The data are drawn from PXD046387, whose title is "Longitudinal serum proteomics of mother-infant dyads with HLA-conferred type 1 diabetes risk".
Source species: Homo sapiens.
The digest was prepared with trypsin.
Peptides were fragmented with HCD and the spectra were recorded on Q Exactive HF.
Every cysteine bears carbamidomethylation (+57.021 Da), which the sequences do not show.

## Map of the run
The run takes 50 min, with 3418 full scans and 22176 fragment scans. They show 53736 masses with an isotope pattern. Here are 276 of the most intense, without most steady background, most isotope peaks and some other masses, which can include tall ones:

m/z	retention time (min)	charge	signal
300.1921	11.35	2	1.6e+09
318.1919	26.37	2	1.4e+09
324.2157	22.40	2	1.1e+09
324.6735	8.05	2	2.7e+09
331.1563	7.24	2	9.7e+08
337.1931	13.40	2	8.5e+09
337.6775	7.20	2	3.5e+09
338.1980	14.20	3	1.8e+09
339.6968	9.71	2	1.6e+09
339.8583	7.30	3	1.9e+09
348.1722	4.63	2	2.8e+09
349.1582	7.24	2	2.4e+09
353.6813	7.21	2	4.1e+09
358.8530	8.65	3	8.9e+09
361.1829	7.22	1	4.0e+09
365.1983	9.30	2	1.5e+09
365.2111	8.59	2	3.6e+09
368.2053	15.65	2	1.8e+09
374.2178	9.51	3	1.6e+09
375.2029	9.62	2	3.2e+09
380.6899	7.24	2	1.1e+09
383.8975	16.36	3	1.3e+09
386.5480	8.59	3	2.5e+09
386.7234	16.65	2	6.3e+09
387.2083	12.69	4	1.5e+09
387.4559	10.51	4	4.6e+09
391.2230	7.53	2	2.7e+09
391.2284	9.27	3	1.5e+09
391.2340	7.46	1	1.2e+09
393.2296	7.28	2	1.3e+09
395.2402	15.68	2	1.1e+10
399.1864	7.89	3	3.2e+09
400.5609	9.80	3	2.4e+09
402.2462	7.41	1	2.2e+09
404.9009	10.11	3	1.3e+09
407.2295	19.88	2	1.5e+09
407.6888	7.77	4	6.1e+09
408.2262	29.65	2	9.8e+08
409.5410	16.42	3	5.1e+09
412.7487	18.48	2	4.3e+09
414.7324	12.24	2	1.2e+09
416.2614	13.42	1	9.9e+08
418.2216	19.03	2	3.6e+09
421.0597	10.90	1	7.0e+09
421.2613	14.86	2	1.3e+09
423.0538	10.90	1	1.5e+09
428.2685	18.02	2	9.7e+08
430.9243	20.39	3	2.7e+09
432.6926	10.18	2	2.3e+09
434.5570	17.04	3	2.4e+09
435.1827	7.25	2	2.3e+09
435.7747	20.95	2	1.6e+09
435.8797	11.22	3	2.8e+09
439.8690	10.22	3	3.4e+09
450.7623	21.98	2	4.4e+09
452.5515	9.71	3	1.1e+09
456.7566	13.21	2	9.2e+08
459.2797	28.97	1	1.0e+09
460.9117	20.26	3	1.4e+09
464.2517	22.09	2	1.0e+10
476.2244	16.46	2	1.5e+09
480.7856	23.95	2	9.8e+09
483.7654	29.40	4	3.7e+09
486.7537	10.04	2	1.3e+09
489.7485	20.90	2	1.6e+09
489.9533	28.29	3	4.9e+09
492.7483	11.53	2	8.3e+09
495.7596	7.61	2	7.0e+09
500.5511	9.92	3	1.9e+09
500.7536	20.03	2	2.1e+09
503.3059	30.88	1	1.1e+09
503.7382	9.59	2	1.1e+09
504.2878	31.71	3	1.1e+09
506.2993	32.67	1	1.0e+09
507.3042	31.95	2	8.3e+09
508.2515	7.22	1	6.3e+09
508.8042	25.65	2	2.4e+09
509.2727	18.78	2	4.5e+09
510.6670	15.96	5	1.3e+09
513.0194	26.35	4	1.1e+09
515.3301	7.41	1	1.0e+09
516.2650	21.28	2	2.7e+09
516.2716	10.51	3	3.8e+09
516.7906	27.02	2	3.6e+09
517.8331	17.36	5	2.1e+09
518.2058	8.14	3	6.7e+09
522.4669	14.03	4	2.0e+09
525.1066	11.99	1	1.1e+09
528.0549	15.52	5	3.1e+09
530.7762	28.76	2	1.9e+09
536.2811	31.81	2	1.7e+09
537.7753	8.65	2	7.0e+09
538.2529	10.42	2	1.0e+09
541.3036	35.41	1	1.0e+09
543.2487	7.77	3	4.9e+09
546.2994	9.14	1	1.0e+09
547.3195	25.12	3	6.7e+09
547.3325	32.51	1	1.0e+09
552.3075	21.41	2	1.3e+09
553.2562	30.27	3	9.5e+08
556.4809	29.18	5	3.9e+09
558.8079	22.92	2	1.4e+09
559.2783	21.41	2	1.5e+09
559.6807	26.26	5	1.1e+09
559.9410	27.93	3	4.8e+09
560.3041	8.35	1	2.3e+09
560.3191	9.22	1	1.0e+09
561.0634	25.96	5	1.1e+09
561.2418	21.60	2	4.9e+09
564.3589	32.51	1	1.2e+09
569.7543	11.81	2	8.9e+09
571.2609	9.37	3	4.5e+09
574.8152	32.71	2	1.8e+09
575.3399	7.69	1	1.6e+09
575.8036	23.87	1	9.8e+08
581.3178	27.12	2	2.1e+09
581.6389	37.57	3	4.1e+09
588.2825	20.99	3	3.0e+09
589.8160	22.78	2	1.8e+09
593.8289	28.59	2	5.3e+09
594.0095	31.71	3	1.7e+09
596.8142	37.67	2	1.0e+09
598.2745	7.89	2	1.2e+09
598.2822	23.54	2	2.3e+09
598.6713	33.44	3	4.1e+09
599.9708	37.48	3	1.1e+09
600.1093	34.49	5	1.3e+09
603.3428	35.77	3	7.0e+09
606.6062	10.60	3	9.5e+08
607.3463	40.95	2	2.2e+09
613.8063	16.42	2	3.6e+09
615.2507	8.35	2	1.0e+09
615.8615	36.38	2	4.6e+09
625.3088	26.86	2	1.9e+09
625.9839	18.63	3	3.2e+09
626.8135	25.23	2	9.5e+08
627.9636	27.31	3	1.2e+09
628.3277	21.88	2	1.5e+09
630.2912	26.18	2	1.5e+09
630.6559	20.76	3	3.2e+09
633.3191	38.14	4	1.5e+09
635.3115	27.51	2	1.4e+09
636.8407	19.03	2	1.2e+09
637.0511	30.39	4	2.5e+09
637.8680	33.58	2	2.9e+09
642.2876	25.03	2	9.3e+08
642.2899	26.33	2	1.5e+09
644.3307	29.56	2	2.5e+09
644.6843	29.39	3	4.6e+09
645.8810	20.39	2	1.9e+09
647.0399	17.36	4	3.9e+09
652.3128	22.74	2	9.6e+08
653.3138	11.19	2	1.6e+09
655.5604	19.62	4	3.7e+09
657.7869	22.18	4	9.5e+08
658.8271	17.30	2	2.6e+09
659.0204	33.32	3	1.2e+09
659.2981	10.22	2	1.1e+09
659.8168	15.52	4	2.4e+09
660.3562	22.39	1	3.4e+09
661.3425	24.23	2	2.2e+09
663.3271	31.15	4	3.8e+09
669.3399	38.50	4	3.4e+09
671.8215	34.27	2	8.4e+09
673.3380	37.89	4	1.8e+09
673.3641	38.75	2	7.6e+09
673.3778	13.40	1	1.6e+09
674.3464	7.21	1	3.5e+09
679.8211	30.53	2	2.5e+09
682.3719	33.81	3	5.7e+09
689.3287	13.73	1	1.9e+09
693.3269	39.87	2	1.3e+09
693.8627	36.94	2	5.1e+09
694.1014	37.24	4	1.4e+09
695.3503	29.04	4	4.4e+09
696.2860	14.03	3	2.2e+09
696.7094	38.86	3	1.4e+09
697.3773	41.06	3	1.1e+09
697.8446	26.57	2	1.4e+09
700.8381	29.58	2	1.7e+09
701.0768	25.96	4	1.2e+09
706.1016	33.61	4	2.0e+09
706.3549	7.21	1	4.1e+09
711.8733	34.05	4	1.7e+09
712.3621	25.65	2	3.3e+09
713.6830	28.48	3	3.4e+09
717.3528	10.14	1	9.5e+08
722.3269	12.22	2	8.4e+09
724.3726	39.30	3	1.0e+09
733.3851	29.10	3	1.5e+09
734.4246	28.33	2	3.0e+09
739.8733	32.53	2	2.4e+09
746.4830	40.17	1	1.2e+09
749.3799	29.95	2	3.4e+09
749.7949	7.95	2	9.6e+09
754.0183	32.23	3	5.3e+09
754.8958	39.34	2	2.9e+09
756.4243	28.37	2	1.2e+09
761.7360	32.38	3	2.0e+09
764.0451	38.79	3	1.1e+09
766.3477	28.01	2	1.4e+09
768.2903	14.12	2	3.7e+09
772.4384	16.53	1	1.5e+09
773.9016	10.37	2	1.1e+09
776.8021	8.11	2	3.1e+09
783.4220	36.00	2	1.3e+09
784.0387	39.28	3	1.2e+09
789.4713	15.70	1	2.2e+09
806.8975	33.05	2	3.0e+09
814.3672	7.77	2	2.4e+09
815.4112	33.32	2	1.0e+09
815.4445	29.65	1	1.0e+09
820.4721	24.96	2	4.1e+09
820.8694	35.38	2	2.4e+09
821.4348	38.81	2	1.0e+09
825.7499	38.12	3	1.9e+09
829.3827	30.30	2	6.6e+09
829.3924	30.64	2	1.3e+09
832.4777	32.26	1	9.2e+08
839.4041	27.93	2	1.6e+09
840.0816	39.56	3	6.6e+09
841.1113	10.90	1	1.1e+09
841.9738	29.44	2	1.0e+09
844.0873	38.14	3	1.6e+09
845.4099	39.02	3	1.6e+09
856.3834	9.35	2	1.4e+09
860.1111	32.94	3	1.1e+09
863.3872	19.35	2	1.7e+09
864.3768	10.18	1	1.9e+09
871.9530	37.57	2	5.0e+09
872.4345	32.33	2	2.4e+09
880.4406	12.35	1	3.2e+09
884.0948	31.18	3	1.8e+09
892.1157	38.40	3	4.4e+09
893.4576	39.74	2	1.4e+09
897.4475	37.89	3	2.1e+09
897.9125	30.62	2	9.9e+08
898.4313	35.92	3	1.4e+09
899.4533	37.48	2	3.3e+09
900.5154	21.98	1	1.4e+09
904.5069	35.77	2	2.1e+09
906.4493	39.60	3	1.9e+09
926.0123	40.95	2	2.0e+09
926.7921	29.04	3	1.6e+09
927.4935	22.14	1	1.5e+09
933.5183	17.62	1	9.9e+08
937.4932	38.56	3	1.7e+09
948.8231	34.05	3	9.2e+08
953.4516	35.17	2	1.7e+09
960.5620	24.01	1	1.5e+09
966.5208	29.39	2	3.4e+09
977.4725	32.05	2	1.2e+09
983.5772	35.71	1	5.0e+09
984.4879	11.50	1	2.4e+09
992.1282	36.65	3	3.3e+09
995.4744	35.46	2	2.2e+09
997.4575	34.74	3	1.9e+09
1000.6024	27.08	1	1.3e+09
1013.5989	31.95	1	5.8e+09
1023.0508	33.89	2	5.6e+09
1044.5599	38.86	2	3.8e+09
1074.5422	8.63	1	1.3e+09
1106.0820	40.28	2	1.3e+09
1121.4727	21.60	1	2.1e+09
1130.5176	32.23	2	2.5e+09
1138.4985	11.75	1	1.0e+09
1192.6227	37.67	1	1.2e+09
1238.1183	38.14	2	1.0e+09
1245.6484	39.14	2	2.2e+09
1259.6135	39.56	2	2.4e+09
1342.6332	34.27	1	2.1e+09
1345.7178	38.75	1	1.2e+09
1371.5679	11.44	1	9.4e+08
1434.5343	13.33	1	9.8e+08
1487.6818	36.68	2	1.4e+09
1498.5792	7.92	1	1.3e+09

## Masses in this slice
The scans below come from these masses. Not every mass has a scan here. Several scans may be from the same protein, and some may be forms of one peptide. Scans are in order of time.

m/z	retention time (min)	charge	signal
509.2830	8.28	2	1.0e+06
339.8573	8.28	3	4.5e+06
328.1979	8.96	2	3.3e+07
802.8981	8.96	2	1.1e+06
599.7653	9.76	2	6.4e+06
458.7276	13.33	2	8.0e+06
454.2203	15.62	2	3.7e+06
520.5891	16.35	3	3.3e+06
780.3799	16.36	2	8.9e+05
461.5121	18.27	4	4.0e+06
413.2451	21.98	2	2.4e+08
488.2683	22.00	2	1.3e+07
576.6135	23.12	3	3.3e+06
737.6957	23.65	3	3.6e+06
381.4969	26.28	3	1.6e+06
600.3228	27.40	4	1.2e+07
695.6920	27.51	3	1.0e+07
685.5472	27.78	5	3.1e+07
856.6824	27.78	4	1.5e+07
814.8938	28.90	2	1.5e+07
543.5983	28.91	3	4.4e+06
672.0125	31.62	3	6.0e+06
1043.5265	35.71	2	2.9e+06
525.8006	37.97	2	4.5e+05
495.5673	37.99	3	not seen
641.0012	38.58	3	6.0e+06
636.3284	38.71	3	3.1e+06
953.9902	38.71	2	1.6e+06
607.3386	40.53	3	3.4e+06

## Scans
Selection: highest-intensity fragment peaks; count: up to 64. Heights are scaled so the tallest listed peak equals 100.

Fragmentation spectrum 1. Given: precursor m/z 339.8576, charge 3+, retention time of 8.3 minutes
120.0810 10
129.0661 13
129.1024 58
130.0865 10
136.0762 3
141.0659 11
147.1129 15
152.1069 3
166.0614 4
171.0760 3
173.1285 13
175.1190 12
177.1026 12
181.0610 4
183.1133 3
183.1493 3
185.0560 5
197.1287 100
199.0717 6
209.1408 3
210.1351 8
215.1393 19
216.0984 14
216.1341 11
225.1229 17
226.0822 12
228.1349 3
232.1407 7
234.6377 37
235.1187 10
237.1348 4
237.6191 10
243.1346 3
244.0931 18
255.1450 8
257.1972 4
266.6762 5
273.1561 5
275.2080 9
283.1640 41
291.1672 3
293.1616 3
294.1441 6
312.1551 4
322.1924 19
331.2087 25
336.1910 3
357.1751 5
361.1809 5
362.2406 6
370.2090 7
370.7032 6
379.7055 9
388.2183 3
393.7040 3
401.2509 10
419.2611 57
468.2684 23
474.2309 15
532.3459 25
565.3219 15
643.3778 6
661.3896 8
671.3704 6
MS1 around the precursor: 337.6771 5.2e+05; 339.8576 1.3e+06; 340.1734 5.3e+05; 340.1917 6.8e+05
Peptide matches: {"ELNELGSKK": 0.99}
Identified fragments:
| m/z | ion |
|---|---|
| 129.1024 | y1-H2O |
| 419.2611 | y4 |
| 532.3459 | y5 |
| 322.1924 | y6-H2O++ |
| 215.1393 | a2 |
| 225.1229 | b2-H2O |
| 147.1129 | y1 |
| 130.0865 | y1-NH3 |
| 401.2509 | y4-H2O |
| 379.7055 | y7-NH3++ |
| 275.2080 | y2 |
| 661.3896 | y6 |
| 210.1351 | y4++ |
| 255.1450 | internal GSK-H2O |
| 362.2406 | y3 |
| 643.3778 | y6-H2O |
| 266.6762 | y5++ |
| 273.1561 | internal GSK |
| 357.1751 | b3 |
| 257.1972 | y2-H2O |
| 388.2183 | y7++ |
| 243.1346 | b2 |

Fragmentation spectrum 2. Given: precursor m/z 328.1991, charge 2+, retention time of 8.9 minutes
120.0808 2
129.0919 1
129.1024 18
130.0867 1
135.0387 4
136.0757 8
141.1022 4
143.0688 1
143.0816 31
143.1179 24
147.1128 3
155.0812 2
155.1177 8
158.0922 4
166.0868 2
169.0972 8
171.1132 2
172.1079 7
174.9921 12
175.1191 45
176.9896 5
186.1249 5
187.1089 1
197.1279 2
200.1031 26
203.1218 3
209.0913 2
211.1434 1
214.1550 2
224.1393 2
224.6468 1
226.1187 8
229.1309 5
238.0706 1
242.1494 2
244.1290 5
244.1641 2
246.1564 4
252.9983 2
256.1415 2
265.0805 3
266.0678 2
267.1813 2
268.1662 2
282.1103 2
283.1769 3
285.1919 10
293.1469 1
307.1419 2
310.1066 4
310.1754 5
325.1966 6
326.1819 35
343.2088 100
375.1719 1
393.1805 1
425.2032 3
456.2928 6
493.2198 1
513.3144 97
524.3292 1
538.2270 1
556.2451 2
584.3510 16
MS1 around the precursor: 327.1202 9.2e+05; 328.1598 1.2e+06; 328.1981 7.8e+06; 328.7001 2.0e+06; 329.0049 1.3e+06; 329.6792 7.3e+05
Peptide matches: {"AAAVAPR": 0.60, "another sequence or form": 0.40}
Identified fragments:
| m/z | ion |
|---|---|
| 343.2088 | y3 |
| 513.3144 | y5 |
| 175.1191 | y1 |
| 326.1819 | y3-NH3 |
| 143.0816 | b2 |
| 143.1179 | internal AV-CO |
| 584.3510 | y6 |
| 169.0972 | internal AP |
| 325.1966 | y3-H2O |
| 186.1249 | a3 |
| 158.0922 | y1-NH3 |
| 141.1022 | internal AP-CO |
| 268.1662 | internal VAP |
| 242.1494 | internal AAV |
| 171.1132 | internal AV |

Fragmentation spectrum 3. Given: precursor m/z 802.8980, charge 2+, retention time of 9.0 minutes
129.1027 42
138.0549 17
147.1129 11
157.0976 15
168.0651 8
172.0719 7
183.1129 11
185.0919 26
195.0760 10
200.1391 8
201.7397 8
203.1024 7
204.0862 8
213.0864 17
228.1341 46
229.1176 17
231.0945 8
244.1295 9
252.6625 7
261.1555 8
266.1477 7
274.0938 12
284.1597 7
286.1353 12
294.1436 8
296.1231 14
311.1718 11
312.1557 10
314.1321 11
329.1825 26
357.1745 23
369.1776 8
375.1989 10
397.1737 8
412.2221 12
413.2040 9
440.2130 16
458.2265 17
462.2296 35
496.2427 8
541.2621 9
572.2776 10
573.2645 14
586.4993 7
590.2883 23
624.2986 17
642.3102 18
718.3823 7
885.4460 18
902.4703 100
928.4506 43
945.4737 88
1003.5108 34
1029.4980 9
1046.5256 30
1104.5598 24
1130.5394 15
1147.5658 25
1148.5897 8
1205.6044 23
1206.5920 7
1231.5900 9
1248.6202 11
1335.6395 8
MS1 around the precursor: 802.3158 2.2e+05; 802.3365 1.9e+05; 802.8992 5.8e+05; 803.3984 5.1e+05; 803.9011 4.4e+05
Peptide matches: {"AGVETTTPSK[+43.0058]QSNNK": 0.80, "another sequence or form": 0.20}
Identified fragments:
| m/z | ion |
|---|---|
| 945.4737 | y8 |
| 228.1341 | b3 |
| 928.4506 | y8-NH3 |
| 129.1027 | y1-H2O |
| 462.2296 | y4 |
| 1046.5256 | y9 |
| 185.0919 | internal PS |
| 329.1825 | a4 |
| 1147.5658 | y10 |
| 357.1745 | b4 |
| 590.2883 | y5 |
| 642.3102 | b7-H2O |
| 458.2265 | b5 |
| 229.1176 | internal VE |
| 440.2130 | b5-H2O |
| 157.0976 | internal GV |
| 1130.5394 | y10-NH3 |
| 573.2645 | y5-NH3 |
| 1248.6202 | y11 |
| 147.1129 | y1 |
| 375.1989 | y3 |
| 572.2776 | b11++ |
| 541.2621 | b6-H2O |
| 244.1295 | y2-NH3 |
| 1029.4980 | y9-NH3 |
| 1231.5900 | y11-NH3 |
| 261.1555 | y2 |
| 200.1391 | a3 |
| 203.1024 | internal TT |

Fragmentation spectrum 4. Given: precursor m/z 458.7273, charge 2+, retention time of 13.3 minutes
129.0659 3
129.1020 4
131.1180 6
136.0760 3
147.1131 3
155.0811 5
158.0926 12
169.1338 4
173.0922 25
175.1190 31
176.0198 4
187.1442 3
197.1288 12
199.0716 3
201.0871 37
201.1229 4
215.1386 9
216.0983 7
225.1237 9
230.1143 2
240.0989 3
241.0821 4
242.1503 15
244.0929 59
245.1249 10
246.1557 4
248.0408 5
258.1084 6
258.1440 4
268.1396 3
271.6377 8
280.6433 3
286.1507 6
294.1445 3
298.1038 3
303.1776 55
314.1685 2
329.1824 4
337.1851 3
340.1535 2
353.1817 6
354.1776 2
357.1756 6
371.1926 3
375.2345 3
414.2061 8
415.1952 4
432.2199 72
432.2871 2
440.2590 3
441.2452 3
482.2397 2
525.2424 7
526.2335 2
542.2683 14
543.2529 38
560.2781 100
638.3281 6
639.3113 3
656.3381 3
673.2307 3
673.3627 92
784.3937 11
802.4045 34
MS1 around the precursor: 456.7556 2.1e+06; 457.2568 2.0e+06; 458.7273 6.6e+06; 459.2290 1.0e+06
Peptide matches: {"[+43.0058]-AELQEGAR": 0.90}
Identified fragments:
| m/z | ion |
|---|---|
| 560.2781 | y5 |
| 673.3627 | y6 |
| 432.2199 | y4 |
| 244.0929 | b2 |
| 303.1776 | y3 |
| 543.2529 | y5-NH3 |
| 802.4045 | y7 |
| 175.1190 | y1 |
| 242.1503 | internal LQ |
| 542.2683 | y5-H2O |
| 158.0926 | y1-NH3 |
| 784.3937 | y7-H2O |
| 414.2061 | y4-H2O |
| 271.6377 | y5-H2O++ |
| 216.0983 | a2 |
| 258.1084 | internal QE |
| 353.1817 | internal ELQ-H2O |
| 357.1756 | b3 |
| 286.1507 | y3-NH3 |
| 246.1557 | y2 |
| 415.1952 | y4-NH3 |
| 329.1824 | a3 |
| 129.0659 | internal GA |
| 240.0989 | internal QE-H2O |
| 337.1851 | y6++ |
| 371.1926 | internal ELQ |
| 656.3381 | y6-NH3 |
| 280.6433 | y5++ |
| 230.1143 | internal QE-CO |

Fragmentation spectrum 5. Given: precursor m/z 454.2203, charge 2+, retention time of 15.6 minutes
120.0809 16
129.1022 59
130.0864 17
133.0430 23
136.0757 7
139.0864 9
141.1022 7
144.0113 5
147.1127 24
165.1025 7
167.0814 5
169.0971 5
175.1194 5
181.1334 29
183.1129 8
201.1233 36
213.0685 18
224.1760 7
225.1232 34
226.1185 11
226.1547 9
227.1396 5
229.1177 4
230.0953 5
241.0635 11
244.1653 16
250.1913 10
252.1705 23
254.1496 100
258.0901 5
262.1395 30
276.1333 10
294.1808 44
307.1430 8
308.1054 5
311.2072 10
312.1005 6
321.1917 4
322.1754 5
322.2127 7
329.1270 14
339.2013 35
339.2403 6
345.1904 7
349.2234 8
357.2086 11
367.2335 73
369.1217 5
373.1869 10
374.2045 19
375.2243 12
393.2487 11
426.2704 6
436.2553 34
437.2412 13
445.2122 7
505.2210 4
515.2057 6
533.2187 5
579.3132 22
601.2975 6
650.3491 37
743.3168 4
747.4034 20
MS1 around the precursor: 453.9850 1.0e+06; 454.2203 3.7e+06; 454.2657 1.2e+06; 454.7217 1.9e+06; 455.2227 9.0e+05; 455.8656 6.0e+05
Peptide matches: {"CPAGFIDK": 0.99}
Identified fragments:
| m/z | ion |
|---|---|
| 129.1022 | y1-H2O |
| 650.3491 | y6 |
| 262.1395 | y2 |
| 147.1127 | y1 |
| 133.0430 | a1 |
| 579.3132 | y5 |
| 747.4034 | y7 |
| 374.2045 | y7++ |
| 130.0864 | y1-NH3 |
| 120.0809 | Imm-F |
| 329.1270 | b3 |
| 375.2243 | y3 |
| 226.1185 | internal PAG |
| 357.2086 | y3-H2O |
| 276.1333 | internal AGF |
| 373.1869 | internal PAGF |
| 445.2122 | precursor-H2O++ |
| 601.2975 | internal PAGFID |
| 515.2057 | b5-H2O |
| 230.0953 | a2 |
| 533.2187 | b5 |
| 258.0901 | b2 |
| 505.2210 | a5 |
| 743.3168 | b7-H2O |

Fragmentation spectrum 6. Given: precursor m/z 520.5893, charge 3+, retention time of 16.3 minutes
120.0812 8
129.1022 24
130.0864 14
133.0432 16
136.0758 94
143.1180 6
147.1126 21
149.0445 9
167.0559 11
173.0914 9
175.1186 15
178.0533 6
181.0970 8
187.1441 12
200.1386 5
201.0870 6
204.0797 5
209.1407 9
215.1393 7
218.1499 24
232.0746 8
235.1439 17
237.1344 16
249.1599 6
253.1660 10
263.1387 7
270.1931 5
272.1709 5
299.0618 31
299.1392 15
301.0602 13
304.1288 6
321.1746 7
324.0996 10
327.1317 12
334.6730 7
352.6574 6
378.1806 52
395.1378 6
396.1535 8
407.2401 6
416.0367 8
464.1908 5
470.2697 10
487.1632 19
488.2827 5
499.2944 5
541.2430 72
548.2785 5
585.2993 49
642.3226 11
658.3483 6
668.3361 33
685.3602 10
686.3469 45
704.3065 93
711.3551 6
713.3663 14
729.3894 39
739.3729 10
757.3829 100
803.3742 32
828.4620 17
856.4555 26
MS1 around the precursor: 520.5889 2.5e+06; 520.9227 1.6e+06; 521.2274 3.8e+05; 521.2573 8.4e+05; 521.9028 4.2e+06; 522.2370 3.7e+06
Peptide matches: {"LRAEDTAVYYCAK": 0.99}
Identified fragments:
| m/z | ion |
|---|---|
| 757.3829 | b7 |
| 136.0758 | Imm-Y |
| 704.3065 | y5 |
| 541.2430 | y4 |
| 378.1806 | y3 |
| 585.2993 | b5 |
| 686.3469 | b6 |
| 729.3894 | a7 |
| 668.3361 | b6-H2O |
| 803.3742 | y6 |
| 856.4555 | b8 |
| 218.1499 | y2 |
| 129.1022 | y1-H2O |
| 147.1126 | y1 |
| 487.1632 | internal YYC |
| 828.4620 | a8 |
| 235.1439 | internal VY-CO |
| 133.0432 | Imm-C(cam) |
| 299.1392 | internal YY-CO |
| 130.0864 | y1-NH3 |
| 327.1317 | internal YY |
| 739.3729 | b7-H2O |
| 324.0996 | internal YC |
| 470.2697 | b4 |
| 253.1660 | b2-NH3 |
| 173.0914 | internal TA |
| 232.0746 | internal CA |
| 263.1387 | internal VY |
| 334.6730 | b6-H2O++ |
| 658.3483 | a6 |
| 201.0870 | internal AE |
| 352.6574 | y5++ |
| 395.1378 | internal YCA |
| 204.0797 | internal CA-CO |
| 200.1386 | y2-H2O |
| 270.1931 | b2 |

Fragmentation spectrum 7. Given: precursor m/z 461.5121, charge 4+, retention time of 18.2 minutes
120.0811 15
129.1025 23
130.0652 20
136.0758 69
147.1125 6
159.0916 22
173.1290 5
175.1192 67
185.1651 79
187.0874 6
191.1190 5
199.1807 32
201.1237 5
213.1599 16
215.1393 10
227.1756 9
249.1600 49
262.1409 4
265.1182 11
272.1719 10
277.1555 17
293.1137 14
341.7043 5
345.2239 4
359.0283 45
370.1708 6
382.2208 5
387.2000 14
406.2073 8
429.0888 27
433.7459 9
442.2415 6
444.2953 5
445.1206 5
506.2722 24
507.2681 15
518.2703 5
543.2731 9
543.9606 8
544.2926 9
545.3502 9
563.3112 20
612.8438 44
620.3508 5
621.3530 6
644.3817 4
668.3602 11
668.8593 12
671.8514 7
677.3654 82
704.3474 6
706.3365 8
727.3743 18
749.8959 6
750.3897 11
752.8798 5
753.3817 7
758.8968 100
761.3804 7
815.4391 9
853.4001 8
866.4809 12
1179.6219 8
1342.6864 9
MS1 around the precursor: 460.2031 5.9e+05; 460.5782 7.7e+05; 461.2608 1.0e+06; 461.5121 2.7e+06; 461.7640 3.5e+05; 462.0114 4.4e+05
Peptide matches: {"VIIYEVNKRPSGVPDR via the M+1 peak": 0.99}
Identified fragments:
| m/z | ion |
|---|---|
| 758.8968 | y13++ |
| 677.3654 | y12++ |
| 185.1651 | a2 |
| 136.0758 | Imm-Y |
| 175.1192 | y1 |
| 249.1600 | internal IY-CO |
| 612.8438 | y11++ |
| 199.1807 | internal II-CO |
| 506.2722 | y13+++ |
| 563.3112 | y10++ |
| 727.3743 | y7 |
| 277.1555 | internal IY |
| 213.1599 | b2 |
| 387.2000 | y3 |
| 293.1137 | internal YE |
| 668.8593 | y12-NH3++ |
| 750.3897 | y13-NH3++ |
| 265.1182 | internal YE-CO |
| 668.3602 | y12-H2O++ |
| 227.1756 | internal II |
| 544.2926 | y14+++ iso1 |
| 815.4391 | y14++ |
| 543.9606 | y14+++ |
| 442.2415 | y8++ |
| 370.1708 | y3-NH3 |
| 749.8959 | y13-H2O++ |

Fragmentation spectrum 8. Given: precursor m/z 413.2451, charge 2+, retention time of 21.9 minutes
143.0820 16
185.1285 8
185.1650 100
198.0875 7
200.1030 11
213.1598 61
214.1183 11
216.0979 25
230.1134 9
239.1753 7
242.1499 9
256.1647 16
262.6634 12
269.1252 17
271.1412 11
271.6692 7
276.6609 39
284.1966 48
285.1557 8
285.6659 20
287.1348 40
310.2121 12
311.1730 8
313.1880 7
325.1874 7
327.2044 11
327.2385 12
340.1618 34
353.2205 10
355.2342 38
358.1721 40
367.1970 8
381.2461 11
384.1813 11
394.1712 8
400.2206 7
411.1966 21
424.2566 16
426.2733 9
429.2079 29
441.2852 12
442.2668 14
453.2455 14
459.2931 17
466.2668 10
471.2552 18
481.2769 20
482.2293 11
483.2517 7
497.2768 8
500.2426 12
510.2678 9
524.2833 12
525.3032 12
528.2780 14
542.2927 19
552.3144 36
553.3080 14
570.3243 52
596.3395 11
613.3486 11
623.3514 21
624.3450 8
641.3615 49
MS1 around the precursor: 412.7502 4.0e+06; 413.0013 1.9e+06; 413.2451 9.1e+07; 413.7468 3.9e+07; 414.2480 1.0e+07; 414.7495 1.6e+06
Peptide matches: none found

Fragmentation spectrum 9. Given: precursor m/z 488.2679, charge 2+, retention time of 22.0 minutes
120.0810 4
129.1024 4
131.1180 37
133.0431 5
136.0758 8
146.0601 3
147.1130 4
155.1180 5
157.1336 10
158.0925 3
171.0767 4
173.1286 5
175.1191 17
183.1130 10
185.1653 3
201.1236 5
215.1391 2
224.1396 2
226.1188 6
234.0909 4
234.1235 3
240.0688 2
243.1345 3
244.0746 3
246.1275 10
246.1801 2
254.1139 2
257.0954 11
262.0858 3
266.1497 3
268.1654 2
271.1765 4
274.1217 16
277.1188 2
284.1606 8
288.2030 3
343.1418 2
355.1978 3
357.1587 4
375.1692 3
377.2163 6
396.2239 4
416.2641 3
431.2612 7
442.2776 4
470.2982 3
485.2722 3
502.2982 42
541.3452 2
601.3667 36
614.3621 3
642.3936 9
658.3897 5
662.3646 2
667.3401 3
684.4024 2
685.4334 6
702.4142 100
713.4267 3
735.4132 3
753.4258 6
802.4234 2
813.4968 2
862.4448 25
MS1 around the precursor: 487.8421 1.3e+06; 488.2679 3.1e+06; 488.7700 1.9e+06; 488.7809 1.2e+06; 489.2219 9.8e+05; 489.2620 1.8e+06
Peptide matches: {"LCSLDVLR": 0.99}
Identified fragments:
| m/z | ion |
|---|---|
| 702.4142 | y6 |
| 502.2982 | y4 |
| 862.4448 | y7 |
| 175.1191 | y1 |
| 274.1217 | b2 |
| 183.1130 | internal SL-H2O |
| 246.1275 | a2 |
| 173.1286 | internal SL-CO |
| 201.1236 | internal SL |
| 133.0431 | Imm-C(cam) |
| 271.1765 | y2-NH3 |
| 158.0925 | y1-NH3 |
| 485.2722 | y4-NH3 |
| 288.2030 | y2 |
| 684.4024 | y6-H2O |
| 343.1418 | b3-H2O |

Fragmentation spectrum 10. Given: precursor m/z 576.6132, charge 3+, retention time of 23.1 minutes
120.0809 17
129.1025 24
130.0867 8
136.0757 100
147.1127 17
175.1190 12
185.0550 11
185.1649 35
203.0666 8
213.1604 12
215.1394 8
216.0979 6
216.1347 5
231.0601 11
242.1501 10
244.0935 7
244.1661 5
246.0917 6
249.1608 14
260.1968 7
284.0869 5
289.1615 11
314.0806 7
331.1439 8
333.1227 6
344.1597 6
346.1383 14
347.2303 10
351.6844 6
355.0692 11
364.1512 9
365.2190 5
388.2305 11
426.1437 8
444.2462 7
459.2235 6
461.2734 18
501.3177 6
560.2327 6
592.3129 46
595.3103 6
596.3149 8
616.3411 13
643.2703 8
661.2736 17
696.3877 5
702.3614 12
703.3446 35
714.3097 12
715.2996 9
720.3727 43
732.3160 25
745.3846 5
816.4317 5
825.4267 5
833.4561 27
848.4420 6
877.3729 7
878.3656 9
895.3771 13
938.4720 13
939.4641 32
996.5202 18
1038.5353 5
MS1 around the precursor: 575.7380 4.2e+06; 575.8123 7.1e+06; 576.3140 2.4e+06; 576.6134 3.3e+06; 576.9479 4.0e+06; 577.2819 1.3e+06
Peptide matches: {"DDSKNTAYLQMNSLK": 0.99}
Identified fragments:
| m/z | ion |
|---|---|
| 136.0757 | Imm-Y |
| 592.3129 | y5 |
| 720.3727 | y6 |
| 703.3446 | y6-NH3 |
| 833.4561 | y7 |
| 732.3160 | b7 |
| 129.1025 | y1-H2O |
| 996.5202 | y8 |
| 461.2734 | y4 |
| 661.2736 | b6 |
| 147.1127 | y1 |
| 895.3771 | b8 |
| 702.3614 | y6-H2O |
| 714.3097 | b7-H2O |
| 231.0601 | b2 |
| 347.2303 | y3 |
| 242.1501 | internal LQ |
| 331.1439 | b6++ |
| 643.2703 | b6-H2O |
| 203.0666 | a2 |
| 130.0867 | y1-NH3 |
| 877.3729 | b8-H2O |
| 444.2462 | y4-NH3 |
| 260.1968 | y2 |
| 560.2327 | b5 |
| 216.0979 | internal NT |
| 246.0917 | internal MN |
| 351.6844 | y6-H2O++ |
| 333.1227 | internal MNS |
| 216.1347 | internal SK |
| 816.4317 | y7-NH3 |

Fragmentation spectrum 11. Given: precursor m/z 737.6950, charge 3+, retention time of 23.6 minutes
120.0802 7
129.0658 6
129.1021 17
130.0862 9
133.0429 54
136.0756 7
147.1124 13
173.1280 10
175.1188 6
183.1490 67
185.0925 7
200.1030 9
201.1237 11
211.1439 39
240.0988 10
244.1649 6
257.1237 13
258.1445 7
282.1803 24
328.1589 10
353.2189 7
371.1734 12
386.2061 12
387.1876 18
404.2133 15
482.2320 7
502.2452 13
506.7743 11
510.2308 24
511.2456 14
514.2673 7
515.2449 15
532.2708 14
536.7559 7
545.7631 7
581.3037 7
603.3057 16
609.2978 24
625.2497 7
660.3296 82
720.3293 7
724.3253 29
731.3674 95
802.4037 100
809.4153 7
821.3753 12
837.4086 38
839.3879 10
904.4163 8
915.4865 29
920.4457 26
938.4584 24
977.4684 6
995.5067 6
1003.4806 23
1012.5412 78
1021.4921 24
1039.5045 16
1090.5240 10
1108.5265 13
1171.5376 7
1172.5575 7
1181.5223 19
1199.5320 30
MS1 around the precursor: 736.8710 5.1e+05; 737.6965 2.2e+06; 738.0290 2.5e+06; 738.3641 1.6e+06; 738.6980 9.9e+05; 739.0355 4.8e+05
Peptide matches: {"VTGDHVDLTTCPLAAGAQQEK": 0.99}
Identified fragments:
| m/z | ion |
|---|---|
| 802.4037 | y8 |
| 731.3674 | y7 |
| 660.3296 | y6 |
| 1012.5412 | y10 |
| 183.1490 | internal PL-CO |
| 133.0429 | Imm-C(cam) |
| 211.1439 | internal PL |
| 837.4086 | b8 |
| 1199.5320 | b11 |
| 724.3253 | b7 |
| 915.4865 | y9 |
| 920.4457 | b9-H2O |
| 938.4584 | b9 |
| 1021.4921 | b10-H2O |
| 282.1803 | internal PLA |
| 510.2308 | b5 |
| 609.2978 | b6 |
| 1181.5223 | b11-H2O |
| 387.1876 | y3-NH3 |
| 129.1021 | y1-H2O |
| 603.3057 | y5 |
| 1039.5045 | b10 |
| 515.2449 | y4-NH3 |
| 404.2133 | y3 |
| 511.2456 | b10-H2O++ |
| 532.2708 | y4 |
| 257.1237 | internal QQ |
| 147.1124 | y1 |
| 371.1734 | internal CPL |
| 386.2061 | y3-H2O |
| 506.7743 | y10++ |
| 201.1237 | b2 |
| 173.1280 | a2 |
| 328.1589 | internal AQQ |
| 200.1030 | internal AQ |
| 130.0862 | y1-NH3 |
| 581.3037 | a6 |
| 258.1445 | b3 |
| 809.4153 | a8 |
| 482.2320 | a5 |
| 1171.5376 | a11 |
| 353.2189 | internal PLAA |
| 129.0658 | internal AG |
| 977.4684 | y18++ |
| 995.5067 | y10-NH3 |

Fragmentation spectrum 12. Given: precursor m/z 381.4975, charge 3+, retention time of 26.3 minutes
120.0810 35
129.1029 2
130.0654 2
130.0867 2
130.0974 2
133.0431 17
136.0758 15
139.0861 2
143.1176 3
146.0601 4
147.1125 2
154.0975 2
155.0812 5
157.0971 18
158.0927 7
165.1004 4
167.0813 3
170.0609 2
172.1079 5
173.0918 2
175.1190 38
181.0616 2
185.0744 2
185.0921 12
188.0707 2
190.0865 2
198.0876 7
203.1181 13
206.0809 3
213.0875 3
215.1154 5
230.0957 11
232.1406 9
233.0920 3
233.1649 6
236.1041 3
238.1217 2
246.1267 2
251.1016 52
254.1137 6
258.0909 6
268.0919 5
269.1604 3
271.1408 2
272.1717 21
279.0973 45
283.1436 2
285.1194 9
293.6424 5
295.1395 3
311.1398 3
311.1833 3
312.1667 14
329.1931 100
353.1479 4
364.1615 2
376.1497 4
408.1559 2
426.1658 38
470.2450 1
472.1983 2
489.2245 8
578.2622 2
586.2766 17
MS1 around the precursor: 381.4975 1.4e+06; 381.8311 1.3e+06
Peptide matches: {"DYFMPCPGR": 0.99}
Identified fragments:
| m/z | ion |
|---|---|
| 329.1931 | y3 |
| 251.1016 | a2 |
| 279.0973 | b2 |
| 175.1190 | y1 |
| 426.1658 | b3 |
| 120.0810 | Imm-F |
| 586.2766 | y5 |
| 133.0431 | Imm-C(cam) |
| 136.0758 | Imm-Y |
| 312.1667 | y3-NH3 |
| 230.0957 | internal PC-CO |
| 232.1406 | y2 |
| 489.2245 | y4 |
| 158.0927 | y1-NH3 |
| 258.0909 | internal PC |
| 293.6424 | y5++ |
| 155.0812 | internal PG |
| 215.1154 | y2-NH3 |
| 165.1004 | y3++ |
| 311.1833 | y3-H2O |
| 311.1398 | internal YF |
| 408.1559 | b3-H2O |
| 283.1436 | internal YF-CO |
| 472.1983 | y4-NH3 |

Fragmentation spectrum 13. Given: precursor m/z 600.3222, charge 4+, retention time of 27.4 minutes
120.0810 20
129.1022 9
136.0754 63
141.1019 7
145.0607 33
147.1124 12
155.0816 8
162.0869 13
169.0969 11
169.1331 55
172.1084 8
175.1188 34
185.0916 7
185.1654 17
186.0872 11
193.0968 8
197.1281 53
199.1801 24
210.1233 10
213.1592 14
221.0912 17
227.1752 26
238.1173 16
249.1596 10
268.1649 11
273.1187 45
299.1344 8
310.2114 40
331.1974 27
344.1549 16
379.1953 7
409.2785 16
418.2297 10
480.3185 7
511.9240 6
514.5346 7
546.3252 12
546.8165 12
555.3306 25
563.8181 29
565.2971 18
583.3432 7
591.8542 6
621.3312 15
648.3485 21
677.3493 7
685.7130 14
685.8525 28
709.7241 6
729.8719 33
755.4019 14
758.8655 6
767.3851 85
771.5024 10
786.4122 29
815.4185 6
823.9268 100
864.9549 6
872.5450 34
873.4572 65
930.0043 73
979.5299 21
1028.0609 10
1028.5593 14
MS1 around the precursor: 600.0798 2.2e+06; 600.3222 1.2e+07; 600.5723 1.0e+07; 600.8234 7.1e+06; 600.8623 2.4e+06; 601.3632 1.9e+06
Peptide matches: {"SGQAPVLVIYEDSKRPSGIPER": 0.99}
Identified fragments:
| m/z | ion |
|---|---|
| 823.9268 | y14++ |
| 767.3851 | y13++ |
| 930.0043 | y16++ |
| 873.4572 | y15++ |
| 136.0754 | Imm-Y |
| 169.1331 | internal PV-CO |
| 197.1281 | internal PV |
| 273.1187 | b3 |
| 310.2114 | internal PVL |
| 175.1188 | y1 |
| 145.0607 | b2 |
| 563.8181 | y10++ |
| 685.8525 | y12++ |
| 979.5299 | y17++ |
| 185.1654 | internal VL-CO |
| 409.2785 | internal PVLV |
| 344.1549 | b4 |
| 621.3312 | y11++ |
| 213.1592 | internal VL |
| 755.4019 | y7 |
| 685.7130 | y18+++ |
| 1028.5593 | y18++ iso1 |
| 169.0969 | internal AP |
| 186.0872 | internal GQ |
| 268.1649 | internal APV |
| 1028.0609 | y18++ |
| 141.1019 | internal AP-CO |
| 185.0916 | internal PS |
| 815.4185 | y14-NH3++ |
| 758.8655 | y13-NH3++ |
| 864.9549 | y15-NH3++ |
| 511.9240 | y13+++ |

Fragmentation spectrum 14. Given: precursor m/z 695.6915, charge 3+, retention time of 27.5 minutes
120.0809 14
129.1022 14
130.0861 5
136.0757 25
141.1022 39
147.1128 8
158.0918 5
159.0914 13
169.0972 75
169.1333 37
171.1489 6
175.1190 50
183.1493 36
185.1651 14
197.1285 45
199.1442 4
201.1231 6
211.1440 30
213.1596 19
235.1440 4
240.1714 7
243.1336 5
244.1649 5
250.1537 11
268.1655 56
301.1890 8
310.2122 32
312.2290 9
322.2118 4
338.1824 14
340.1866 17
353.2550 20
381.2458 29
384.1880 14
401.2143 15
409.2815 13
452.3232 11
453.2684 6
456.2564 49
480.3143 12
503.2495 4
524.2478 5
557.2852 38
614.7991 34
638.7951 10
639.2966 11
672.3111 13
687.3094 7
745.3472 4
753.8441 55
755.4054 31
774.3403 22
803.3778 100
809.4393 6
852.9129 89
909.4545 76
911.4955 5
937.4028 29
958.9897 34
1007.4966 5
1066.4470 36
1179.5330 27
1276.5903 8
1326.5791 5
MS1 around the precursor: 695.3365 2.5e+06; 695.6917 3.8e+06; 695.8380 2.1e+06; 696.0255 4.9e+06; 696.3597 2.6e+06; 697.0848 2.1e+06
Peptide matches: {"APVLVVYDDSDRPSGIPER": 0.99}
Identified fragments:
| m/z | ion |
|---|---|
| 803.3778 | y14++ |
| 852.9129 | y15++ |
| 909.4545 | y16++ |
| 169.0972 | b2 |
| 268.1655 | b3 |
| 753.8441 | y13++ |
| 175.1190 | y1 |
| 456.2564 | y8++ |
| 197.1285 | internal PV |
| 141.1022 | a2 |
| 557.2852 | y10++ |
| 169.1333 | internal PV-CO |
| 183.1493 | internal IP-CO |
| 614.7991 | y11++ |
| 958.9897 | y17++ |
| 310.2122 | internal PVL |
| 755.4054 | y7 |
| 211.1440 | internal IP |
| 381.2458 | b4 |
| 136.0757 | Imm-Y |
| 353.2550 | a4 |
| 213.1596 | internal VL |
| 340.1866 | internal IPE |
| 401.2143 | y3 |
| 384.1880 | y3-NH3 |
| 185.1651 | internal VL-CO |
| 672.3111 | y12++ |
| 409.2815 | internal PVLV |
| 480.3143 | b5 |
| 452.3232 | a5 |
| 250.1537 | b3-H2O |
| 312.2290 | internal VLV |
| 240.1714 | a3 |
| 171.1489 | internal VV-CO |
| 158.0918 | y1-NH3 |
| 199.1442 | internal VV |

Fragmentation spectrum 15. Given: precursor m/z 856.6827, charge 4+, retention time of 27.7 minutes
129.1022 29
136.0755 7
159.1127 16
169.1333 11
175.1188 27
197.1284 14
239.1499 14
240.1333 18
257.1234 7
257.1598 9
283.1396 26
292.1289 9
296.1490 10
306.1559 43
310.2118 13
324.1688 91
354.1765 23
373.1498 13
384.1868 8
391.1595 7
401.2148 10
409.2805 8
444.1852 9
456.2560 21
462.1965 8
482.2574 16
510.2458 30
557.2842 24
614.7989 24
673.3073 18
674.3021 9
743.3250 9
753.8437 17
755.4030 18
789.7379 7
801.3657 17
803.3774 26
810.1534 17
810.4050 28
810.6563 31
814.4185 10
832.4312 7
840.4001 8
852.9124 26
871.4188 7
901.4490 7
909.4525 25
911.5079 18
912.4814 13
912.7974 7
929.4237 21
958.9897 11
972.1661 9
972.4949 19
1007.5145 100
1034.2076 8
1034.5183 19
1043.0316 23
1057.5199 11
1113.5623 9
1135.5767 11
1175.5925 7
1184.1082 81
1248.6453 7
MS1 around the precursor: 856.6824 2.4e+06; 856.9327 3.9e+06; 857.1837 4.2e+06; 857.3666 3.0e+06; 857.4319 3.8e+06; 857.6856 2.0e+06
Relative to scan 14, the neutral mass is about 1338.65 Da heavier. The peaks in common include that scan's y8++, y10++, y11++, y13++, y14++, y15++, y16++ and y17++.
Peptide matches: {"SVHWYQQKPGQAPVLVVYDDSDRPSGIPER": 0.99}
Identified fragments:
| m/z | ion |
|---|---|
| 1007.5145 | y18++ |
| 324.1688 | b3 |
| 1184.1082 | y22++ |
| 306.1559 | b3-H2O |
| 810.6563 | y28++++ iso2 |
| 510.2458 | b4 |
| 810.4050 | y28++++ iso1 |
| 175.1188 | y1 |
| 852.9124 | y15++ |
| 283.1396 | internal PGQ |
| 803.3774 | y14++ |
| 909.4525 | y16++ |
| 557.2842 | y10++ |
| 614.7989 | y11++ |
| 1043.0316 | y19++ |
| 354.1765 | internal PGQA |
| 929.4237 | b7 |
| 456.2560 | y8++ |
| 1034.5183 | y19-NH3++ |
| 972.4949 | y26+++ iso1 |
| 673.3073 | b5 |
| 755.4030 | y7 |
| 911.5079 | y8 |
| 801.3657 | b6 |
| 753.8437 | y13++ |
| 810.1534 | y28++++ |
| 159.1127 | a2 |
| 197.1284 | internal PV |
| 310.2118 | internal PVL |
| 1135.5767 | y21++ |
| 169.1333 | internal PV-CO |
| 1057.5199 | b8 |
| 958.9897 | y17++ |
| 401.2148 | y3 |
| 292.1289 | internal YQ |
| 972.1661 | y26+++ |
| 1113.5623 | y10 |
| 257.1598 | internal QK |
| 384.1868 | y3-NH3 |
| 409.2805 | internal PVLV |
| 832.4312 | y23+++ |
| 257.1234 | internal QQ |
| 789.7379 | y22+++ |
| 1175.5925 | y22-NH3++ |
| 136.0755 | Imm-Y |

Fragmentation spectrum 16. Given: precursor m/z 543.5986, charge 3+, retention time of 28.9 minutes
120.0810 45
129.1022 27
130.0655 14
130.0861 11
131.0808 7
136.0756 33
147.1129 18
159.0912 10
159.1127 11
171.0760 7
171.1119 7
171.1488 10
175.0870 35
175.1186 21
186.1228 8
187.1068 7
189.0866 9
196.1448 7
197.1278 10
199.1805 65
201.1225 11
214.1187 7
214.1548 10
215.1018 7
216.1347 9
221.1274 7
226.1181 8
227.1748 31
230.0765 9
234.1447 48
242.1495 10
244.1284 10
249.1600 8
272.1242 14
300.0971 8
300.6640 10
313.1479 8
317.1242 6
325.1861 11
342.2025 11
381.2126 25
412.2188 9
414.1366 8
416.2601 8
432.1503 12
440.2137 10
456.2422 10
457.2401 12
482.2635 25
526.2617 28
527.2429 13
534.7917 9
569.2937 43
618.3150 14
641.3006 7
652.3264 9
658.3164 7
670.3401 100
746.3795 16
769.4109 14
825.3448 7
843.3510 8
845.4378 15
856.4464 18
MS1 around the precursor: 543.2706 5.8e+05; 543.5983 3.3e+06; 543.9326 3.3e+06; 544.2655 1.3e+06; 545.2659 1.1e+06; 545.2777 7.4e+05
Peptide matches: {"LLDNW[+15.9949]DSVTSTFSK": 0.90}
Identified fragments:
| m/z | ion |
|---|---|
| 670.3401 | y6 |
| 199.1805 | a2 |
| 234.1447 | y2 |
| 120.0810 | Imm-F |
| 569.2937 | y5 |
| 227.1748 | b2 |
| 129.1022 | y1-H2O |
| 482.2635 | y4 |
| 381.2126 | y3 |
| 147.1129 | y1 |
| 856.4464 | y8 |
| 769.4109 | y7 |
| 432.1503 | internal DNW[+15.9949] |
| 201.1225 | internal VT |
| 130.0861 | y1-NH3 |
| 342.2025 | b3 |
| 159.1127 | internal SV-CO |
| 456.2422 | b4 |
| 159.0912 | Imm-W |
| 216.1347 | y2-H2O |
| 652.3264 | y6-H2O |
| 230.0765 | internal DN |
| 189.0866 | internal TS |
| 843.3510 | b7-NH3 |
| 658.3164 | b5 |
| 171.0760 | internal TS-H2O |
| 187.1068 | internal SV |
| 641.3006 | b5-NH3 |
| 317.1242 | internal NW[+15.9949] |

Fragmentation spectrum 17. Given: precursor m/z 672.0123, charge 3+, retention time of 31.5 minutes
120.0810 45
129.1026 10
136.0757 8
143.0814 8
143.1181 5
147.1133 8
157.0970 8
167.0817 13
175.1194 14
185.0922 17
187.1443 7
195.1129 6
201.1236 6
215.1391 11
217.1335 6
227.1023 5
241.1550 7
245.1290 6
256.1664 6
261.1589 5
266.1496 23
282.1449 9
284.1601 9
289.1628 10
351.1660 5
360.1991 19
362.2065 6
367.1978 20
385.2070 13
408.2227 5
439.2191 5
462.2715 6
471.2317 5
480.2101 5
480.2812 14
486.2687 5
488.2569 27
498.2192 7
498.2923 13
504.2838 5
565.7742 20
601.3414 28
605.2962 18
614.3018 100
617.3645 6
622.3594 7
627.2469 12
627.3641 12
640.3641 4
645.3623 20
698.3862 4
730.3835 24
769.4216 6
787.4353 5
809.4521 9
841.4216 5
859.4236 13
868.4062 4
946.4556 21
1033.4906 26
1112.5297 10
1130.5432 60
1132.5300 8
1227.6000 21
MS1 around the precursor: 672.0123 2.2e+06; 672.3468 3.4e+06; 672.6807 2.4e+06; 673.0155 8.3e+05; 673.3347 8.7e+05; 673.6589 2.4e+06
Peptide matches: unassigned

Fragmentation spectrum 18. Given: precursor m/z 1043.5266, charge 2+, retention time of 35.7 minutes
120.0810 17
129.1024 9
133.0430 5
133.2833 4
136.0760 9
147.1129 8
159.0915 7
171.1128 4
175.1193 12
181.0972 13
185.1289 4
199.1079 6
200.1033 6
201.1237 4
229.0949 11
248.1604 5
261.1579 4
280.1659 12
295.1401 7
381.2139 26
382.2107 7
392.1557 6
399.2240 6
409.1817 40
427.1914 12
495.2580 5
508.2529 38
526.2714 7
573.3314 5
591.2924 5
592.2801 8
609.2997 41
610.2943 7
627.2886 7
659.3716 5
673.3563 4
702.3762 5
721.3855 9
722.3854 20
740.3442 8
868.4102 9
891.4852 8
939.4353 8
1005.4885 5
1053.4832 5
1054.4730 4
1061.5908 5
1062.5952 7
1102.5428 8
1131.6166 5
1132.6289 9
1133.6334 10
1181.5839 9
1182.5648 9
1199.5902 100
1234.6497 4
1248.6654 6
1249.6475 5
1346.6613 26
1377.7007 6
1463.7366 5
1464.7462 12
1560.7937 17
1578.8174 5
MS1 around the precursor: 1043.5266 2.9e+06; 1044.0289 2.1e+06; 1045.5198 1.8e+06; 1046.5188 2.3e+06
Peptide matches: {"[+43.0058]-ANPTVTLFPPSSEELQANK": 0.90}
Identified fragments:
| m/z | ion |
|---|---|
| 1199.5902 | y11 |
| 609.2997 | b6-H2O |
| 409.1817 | b4-H2O |
| 508.2529 | b5-H2O |
| 1346.6613 | y12 |
| 722.3854 | b7-H2O |
| 120.0810 | Imm-F |
| 1560.7937 | y14 |
| 181.0972 | internal PT-H2O |
| 427.1914 | b4 |
| 229.0949 | b2 |
| 129.1024 | y1-H2O |
| 1182.5648 | y11-NH3 |
| 1181.5839 | y11-H2O |
| 1102.5428 | y10 |
| 147.1129 | y1 |
| 610.2943 | b6-NH3 |
| 526.2714 | b5 |
| 199.1079 | internal PT |
| 399.2240 | internal PTVT |
| 200.1033 | internal QA |
| 573.3314 | y5 |
| 702.3762 | y6 |
| 591.2924 | y11-H2O++ |
| 1005.4885 | y9 |
| 171.1128 | internal PT-CO |
| 261.1579 | y2 |
| 201.1237 | internal TV |

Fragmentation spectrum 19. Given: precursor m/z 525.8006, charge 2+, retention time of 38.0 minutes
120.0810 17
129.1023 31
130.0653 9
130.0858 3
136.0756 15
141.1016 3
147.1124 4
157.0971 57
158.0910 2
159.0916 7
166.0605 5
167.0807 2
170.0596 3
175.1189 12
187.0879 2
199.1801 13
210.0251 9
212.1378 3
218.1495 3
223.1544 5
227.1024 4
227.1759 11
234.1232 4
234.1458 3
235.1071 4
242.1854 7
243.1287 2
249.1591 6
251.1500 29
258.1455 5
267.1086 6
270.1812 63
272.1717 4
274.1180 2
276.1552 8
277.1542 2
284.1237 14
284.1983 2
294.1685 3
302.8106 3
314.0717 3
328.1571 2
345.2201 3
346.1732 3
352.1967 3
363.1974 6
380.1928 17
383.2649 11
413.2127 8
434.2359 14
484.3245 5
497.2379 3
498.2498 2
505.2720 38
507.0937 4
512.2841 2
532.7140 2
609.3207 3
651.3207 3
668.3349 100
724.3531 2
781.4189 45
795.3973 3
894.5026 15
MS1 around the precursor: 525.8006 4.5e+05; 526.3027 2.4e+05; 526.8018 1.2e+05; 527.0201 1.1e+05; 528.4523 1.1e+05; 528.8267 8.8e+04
Peptide matches: {"[+43.0058]-ILLTFSTGR": 0.90}
Identified fragments:
| m/z | ion |
|---|---|
| 668.3349 | y6 |
| 270.1812 | b2 |
| 157.0971 | b1 |
| 781.4189 | y7 |
| 129.1023 | a1 |
| 120.0810 | Imm-F |
| 894.5026 | y8 |
| 199.1801 | internal LL-CO |
| 175.1189 | y1 |
| 227.1759 | internal LL |
| 383.2649 | b3 |
| 242.1854 | a2 |
| 235.1071 | internal FS |
| 158.0910 | y1-NH3 |

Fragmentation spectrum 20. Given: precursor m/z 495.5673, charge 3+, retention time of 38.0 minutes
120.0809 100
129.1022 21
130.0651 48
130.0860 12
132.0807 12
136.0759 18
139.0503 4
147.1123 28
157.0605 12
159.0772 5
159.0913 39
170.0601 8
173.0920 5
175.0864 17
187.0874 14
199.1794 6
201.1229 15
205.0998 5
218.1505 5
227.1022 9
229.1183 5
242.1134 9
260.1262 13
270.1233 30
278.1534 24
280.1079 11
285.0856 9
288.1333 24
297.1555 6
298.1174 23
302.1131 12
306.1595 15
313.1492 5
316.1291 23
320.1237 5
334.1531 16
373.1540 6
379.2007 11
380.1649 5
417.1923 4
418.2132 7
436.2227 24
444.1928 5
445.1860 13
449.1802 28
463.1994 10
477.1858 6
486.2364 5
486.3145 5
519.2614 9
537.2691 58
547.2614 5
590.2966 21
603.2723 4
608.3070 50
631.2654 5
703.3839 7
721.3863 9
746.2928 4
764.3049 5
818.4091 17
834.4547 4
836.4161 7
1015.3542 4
Peptide matches: {"EWFWDLATGTMK": 0.99}
Identified fragments:
| m/z | ion |
|---|---|
| 120.0809 | Imm-F |
| 537.2691 | y5 |
| 608.3070 | y6 |
| 159.0913 | Imm-W |
| 449.1802 | internal FWD |
| 147.1123 | y1 |
| 278.1534 | y2 |
| 288.1333 | a2 |
| 436.2227 | y4 |
| 298.1174 | b2-H2O |
| 316.1291 | b2 |
| 590.2966 | y6-H2O |
| 129.1022 | y1-H2O |
| 818.4091 | y8-H2O |
| 334.1531 | internal WF |
| 306.1595 | internal WF-CO |
| 201.1229 | internal DL-CO |
| 260.1262 | internal TGT |
| 445.1860 | b3-H2O |
| 302.1131 | internal WD |
| 130.0860 | y1-NH3 |
| 379.2007 | y3 |
| 463.1994 | b3 |
| 519.2614 | y5-H2O |
| 242.1134 | internal TGT-H2O |
| 721.3863 | y7 |
| 703.3839 | y7-H2O |
| 418.2132 | y4-H2O |
| 836.4161 | y8 |
| 173.0920 | internal AT |
| 764.3049 | b5 |
| 159.0772 | internal TG |
| 486.2364 | internal WDLA |
| 229.1183 | internal DL |
| 631.2654 | b4-H2O |
| 746.2928 | b5-H2O |

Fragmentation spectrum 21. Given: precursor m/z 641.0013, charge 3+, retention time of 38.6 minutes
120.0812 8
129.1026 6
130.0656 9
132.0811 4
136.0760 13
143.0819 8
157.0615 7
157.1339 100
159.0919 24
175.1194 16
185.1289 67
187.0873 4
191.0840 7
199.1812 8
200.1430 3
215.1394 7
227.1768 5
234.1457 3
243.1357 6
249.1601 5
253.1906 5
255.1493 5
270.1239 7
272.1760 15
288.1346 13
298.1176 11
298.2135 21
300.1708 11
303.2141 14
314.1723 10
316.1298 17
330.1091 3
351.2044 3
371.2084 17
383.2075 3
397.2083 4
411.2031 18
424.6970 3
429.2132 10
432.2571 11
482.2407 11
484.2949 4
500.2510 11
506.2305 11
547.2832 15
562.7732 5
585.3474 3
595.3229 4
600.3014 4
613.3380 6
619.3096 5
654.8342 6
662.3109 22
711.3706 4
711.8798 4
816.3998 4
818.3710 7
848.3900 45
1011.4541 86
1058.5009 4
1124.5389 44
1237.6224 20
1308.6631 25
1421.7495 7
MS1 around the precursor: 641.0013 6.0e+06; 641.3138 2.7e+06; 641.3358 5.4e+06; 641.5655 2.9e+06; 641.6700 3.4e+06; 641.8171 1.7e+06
Peptide matches: no peptide assigned

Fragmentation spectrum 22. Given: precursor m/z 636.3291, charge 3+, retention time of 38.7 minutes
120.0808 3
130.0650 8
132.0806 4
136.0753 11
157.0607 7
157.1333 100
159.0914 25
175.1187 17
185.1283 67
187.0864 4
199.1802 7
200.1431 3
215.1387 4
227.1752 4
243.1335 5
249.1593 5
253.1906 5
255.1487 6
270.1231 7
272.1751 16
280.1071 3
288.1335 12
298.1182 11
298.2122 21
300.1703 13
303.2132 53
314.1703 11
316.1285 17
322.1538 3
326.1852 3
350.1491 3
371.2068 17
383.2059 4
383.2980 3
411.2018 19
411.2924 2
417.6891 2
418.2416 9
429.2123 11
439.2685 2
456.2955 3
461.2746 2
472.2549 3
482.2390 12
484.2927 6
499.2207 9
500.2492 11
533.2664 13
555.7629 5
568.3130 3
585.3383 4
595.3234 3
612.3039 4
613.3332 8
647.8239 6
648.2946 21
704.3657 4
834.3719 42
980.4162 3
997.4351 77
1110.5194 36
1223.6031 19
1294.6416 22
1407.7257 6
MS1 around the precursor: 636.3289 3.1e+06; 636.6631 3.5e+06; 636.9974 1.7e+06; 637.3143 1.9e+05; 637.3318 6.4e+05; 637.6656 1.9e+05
Peptide matches: {"ALEWLALIYWDDDKR": 0.99}
Identified fragments:
| m/z | ion |
|---|---|
| 157.1333 | a2 |
| 997.4351 | y7 |
| 185.1283 | b2 |
| 303.2132 | y2 |
| 834.3719 | y6 |
| 1110.5194 | y8 |
| 159.0914 | Imm-W |
| 1294.6416 | y10 |
| 648.2946 | y5 |
| 298.2122 | internal LAL |
| 411.2018 | internal LEW-H2O |
| 1223.6031 | y9 |
| 175.1187 | y1 |
| 371.2068 | internal WLA |
| 316.1285 | internal EW |
| 272.1751 | internal WL-CO |
| 300.1703 | internal WL |
| 533.2664 | y4 |
| 482.2390 | b4-H2O |
| 288.1335 | internal EW-CO |
| 298.1182 | internal EW-H2O |
| 429.2123 | internal LEW |
| 500.2492 | b4 |
| 136.0753 | Imm-Y |
| 314.1703 | b3 |
| 418.2416 | y3 |
| 499.2207 | y7++ |
| 613.3332 | b5 |
| 199.1802 | internal LI-CO |
| 647.8239 | y10++ |
| 1407.7257 | y11 |
| 484.2927 | internal WLAL |
| 243.1335 | internal LE |
| 555.7629 | y8++ |
| 215.1387 | internal LE-CO |
| 612.3039 | y9++ |
| 585.3383 | a5 |
| 227.1752 | internal LI |
| 704.3657 | y11++ |
| 980.4162 | y7-NH3 |
| 595.3234 | b5-H2O |
| 322.1538 | internal YW-CO |
| 472.2549 | a4 |
| 350.1491 | internal YW |
| 461.2746 | internal ALIY |
| 417.6891 | y6++ |
| 411.2924 | internal LALI |

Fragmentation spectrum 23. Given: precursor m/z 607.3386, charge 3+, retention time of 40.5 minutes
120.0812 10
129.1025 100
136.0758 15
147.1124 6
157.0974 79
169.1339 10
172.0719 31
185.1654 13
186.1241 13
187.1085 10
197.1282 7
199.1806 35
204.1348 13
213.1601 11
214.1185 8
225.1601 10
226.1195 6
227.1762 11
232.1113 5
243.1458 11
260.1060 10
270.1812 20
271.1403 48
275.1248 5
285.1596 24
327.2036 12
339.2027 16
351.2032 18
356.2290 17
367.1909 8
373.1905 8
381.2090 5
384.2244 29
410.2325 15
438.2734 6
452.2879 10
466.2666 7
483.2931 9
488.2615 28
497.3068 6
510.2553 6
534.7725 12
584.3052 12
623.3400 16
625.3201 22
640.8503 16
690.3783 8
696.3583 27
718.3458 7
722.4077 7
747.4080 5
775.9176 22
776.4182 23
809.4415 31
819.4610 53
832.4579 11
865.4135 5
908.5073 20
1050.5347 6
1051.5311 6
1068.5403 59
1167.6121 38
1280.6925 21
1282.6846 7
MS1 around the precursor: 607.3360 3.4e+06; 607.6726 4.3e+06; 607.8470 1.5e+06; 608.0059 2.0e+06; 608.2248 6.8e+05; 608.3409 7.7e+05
Peptide matches: {"[+43.0058]-LLGNVLVCVLAHHFGK": 0.85, "another sequence or form": 0.15}
Identified fragments:
| m/z | ion |
|---|---|
| 129.1025 | a1 |
| 157.0974 | b1 |
| 1068.5403 | y9 |
| 271.1403 | internal GNV |
| 1167.6121 | y10 |
| 172.0719 | internal GN |
| 809.4415 | y7 |
| 384.2244 | internal LGNV |
| 488.2615 | y4 |
| 696.3583 | y6 |
| 776.4182 | y14++ iso1 |
| 775.9176 | y14++ |
| 625.3201 | y5 |
| 1280.6925 | y11 |
| 908.5073 | y8 |
| 270.1812 | b2 |
| 351.2032 | y3 |
| 640.8503 | y11++ |
| 204.1348 | y2 |
| 186.1241 | y2-H2O |
| 185.1654 | internal VL-CO |
| 327.2036 | b3 |
| 534.7725 | y9++ |
| 584.3052 | y10++ |
| 832.4579 | y15++ |
| 213.1601 | internal VL |
| 120.0812 | Imm-F |
| 187.1085 | y2-NH3 |
| 260.1060 | internal VC |
| 690.3783 | y12++ |
| 373.1905 | internal LVC |
| 214.1185 | internal NV |
| 147.1124 | y1 |
| 275.1248 | internal HH |
| 747.4080 | y13++ |
| 232.1113 | internal VC-CO |

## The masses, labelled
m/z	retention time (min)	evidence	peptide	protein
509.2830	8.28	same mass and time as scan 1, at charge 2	ELNELGSKK	C2
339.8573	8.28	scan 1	ELNELGSKK	C2
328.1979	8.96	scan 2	AAAVAPR (uncertain)	-
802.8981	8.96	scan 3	AGVETTTPSK[+43.0058]QSNNK (uncertain)	IGLC2 (or a close relative), if the peptide is right
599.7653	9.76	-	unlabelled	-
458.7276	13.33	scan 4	[+43.0058]-AELQEGAR	APOA1
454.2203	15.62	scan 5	CPAGFIDK	DLK1
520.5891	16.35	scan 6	LRAEDTAVYYCAK	IGHV3-23 (or a close relative)
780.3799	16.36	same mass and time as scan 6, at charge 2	LRAEDTAVYYCAK	IGHV3-23 (or a close relative)
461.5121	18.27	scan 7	VIIYEVNKRPSGVPDR via the M+1 peak	Immunoglobulin lambda-1 light chain (P0DOX8)
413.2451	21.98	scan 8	unlabelled	-
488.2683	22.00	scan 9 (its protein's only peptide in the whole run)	LCSLDVLR	UBAP1L (rests on one peptide)
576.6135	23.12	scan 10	DDSKNTAYLQMNSLK	IGHV3-73
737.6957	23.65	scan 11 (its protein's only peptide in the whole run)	VTGDHVDLTTCPLAAGAQQEK	CST6 (rests on one peptide)
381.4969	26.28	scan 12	DYFMPCPGR	HPX
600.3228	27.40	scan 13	SGQAPVLVIYEDSKRPSGIPER	IGLV3-10
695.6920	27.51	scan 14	APVLVVYDDSDRPSGIPER	IGLV3-21
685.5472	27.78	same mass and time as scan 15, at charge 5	SVHWYQQKPGQAPVLVVYDDSDRPSGIPER	IGLV3-21
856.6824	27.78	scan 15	SVHWYQQKPGQAPVLVVYDDSDRPSGIPER	IGLV3-21
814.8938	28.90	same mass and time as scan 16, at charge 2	LLDNW[+15.9949]DSVTSTFSK	APOA1
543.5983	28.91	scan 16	LLDNW[+15.9949]DSVTSTFSK	APOA1
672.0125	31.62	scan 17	unlabelled	-
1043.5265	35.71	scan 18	[+43.0058]-ANPTVTLFPPSSEELQANK	Immunoglobulin lambda-1 light chain (P0DOX8) (or a close relative)
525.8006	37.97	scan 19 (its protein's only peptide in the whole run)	[+43.0058]-ILLTFSTGR	MMP16 (rests on one peptide)
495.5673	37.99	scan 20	EWFWDLATGTMK	HPX
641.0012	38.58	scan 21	unlabelled	-
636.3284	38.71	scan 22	ALEWLALIYWDDDKR	IGHV2-5
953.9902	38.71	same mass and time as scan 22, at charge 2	ALEWLALIYWDDDKR	IGHV2-5
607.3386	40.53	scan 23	[+43.0058]-LLGNVLVCVLAHHFGK	HBB (or a close relative)

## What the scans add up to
- Scans 4 and 16: 2 peptides of Apolipoprotein A-I (APOA1, P02647). These scans cover residues 70-83 and 148-155 of its 267 residues.
- Scans 7 and 18: 2 peptides of Immunoglobulin lambda-1 light chain (P0DOX8). These scans cover residues 48-63 and 115-133 of its 216 residues. 1 of the peptides could also come from a close relative.
- Scans 12 and 20: 2 peptides of Hemopexin (HPX, P02790). These scans cover residues 167-178 and 226-234 of its 462 residues.
- Scans 14 and 15: 2 peptides of Immunoglobulin lambda variable 3-21 (IGLV3-21, P80748). These scans cover residues 50-79 of its 117 residues.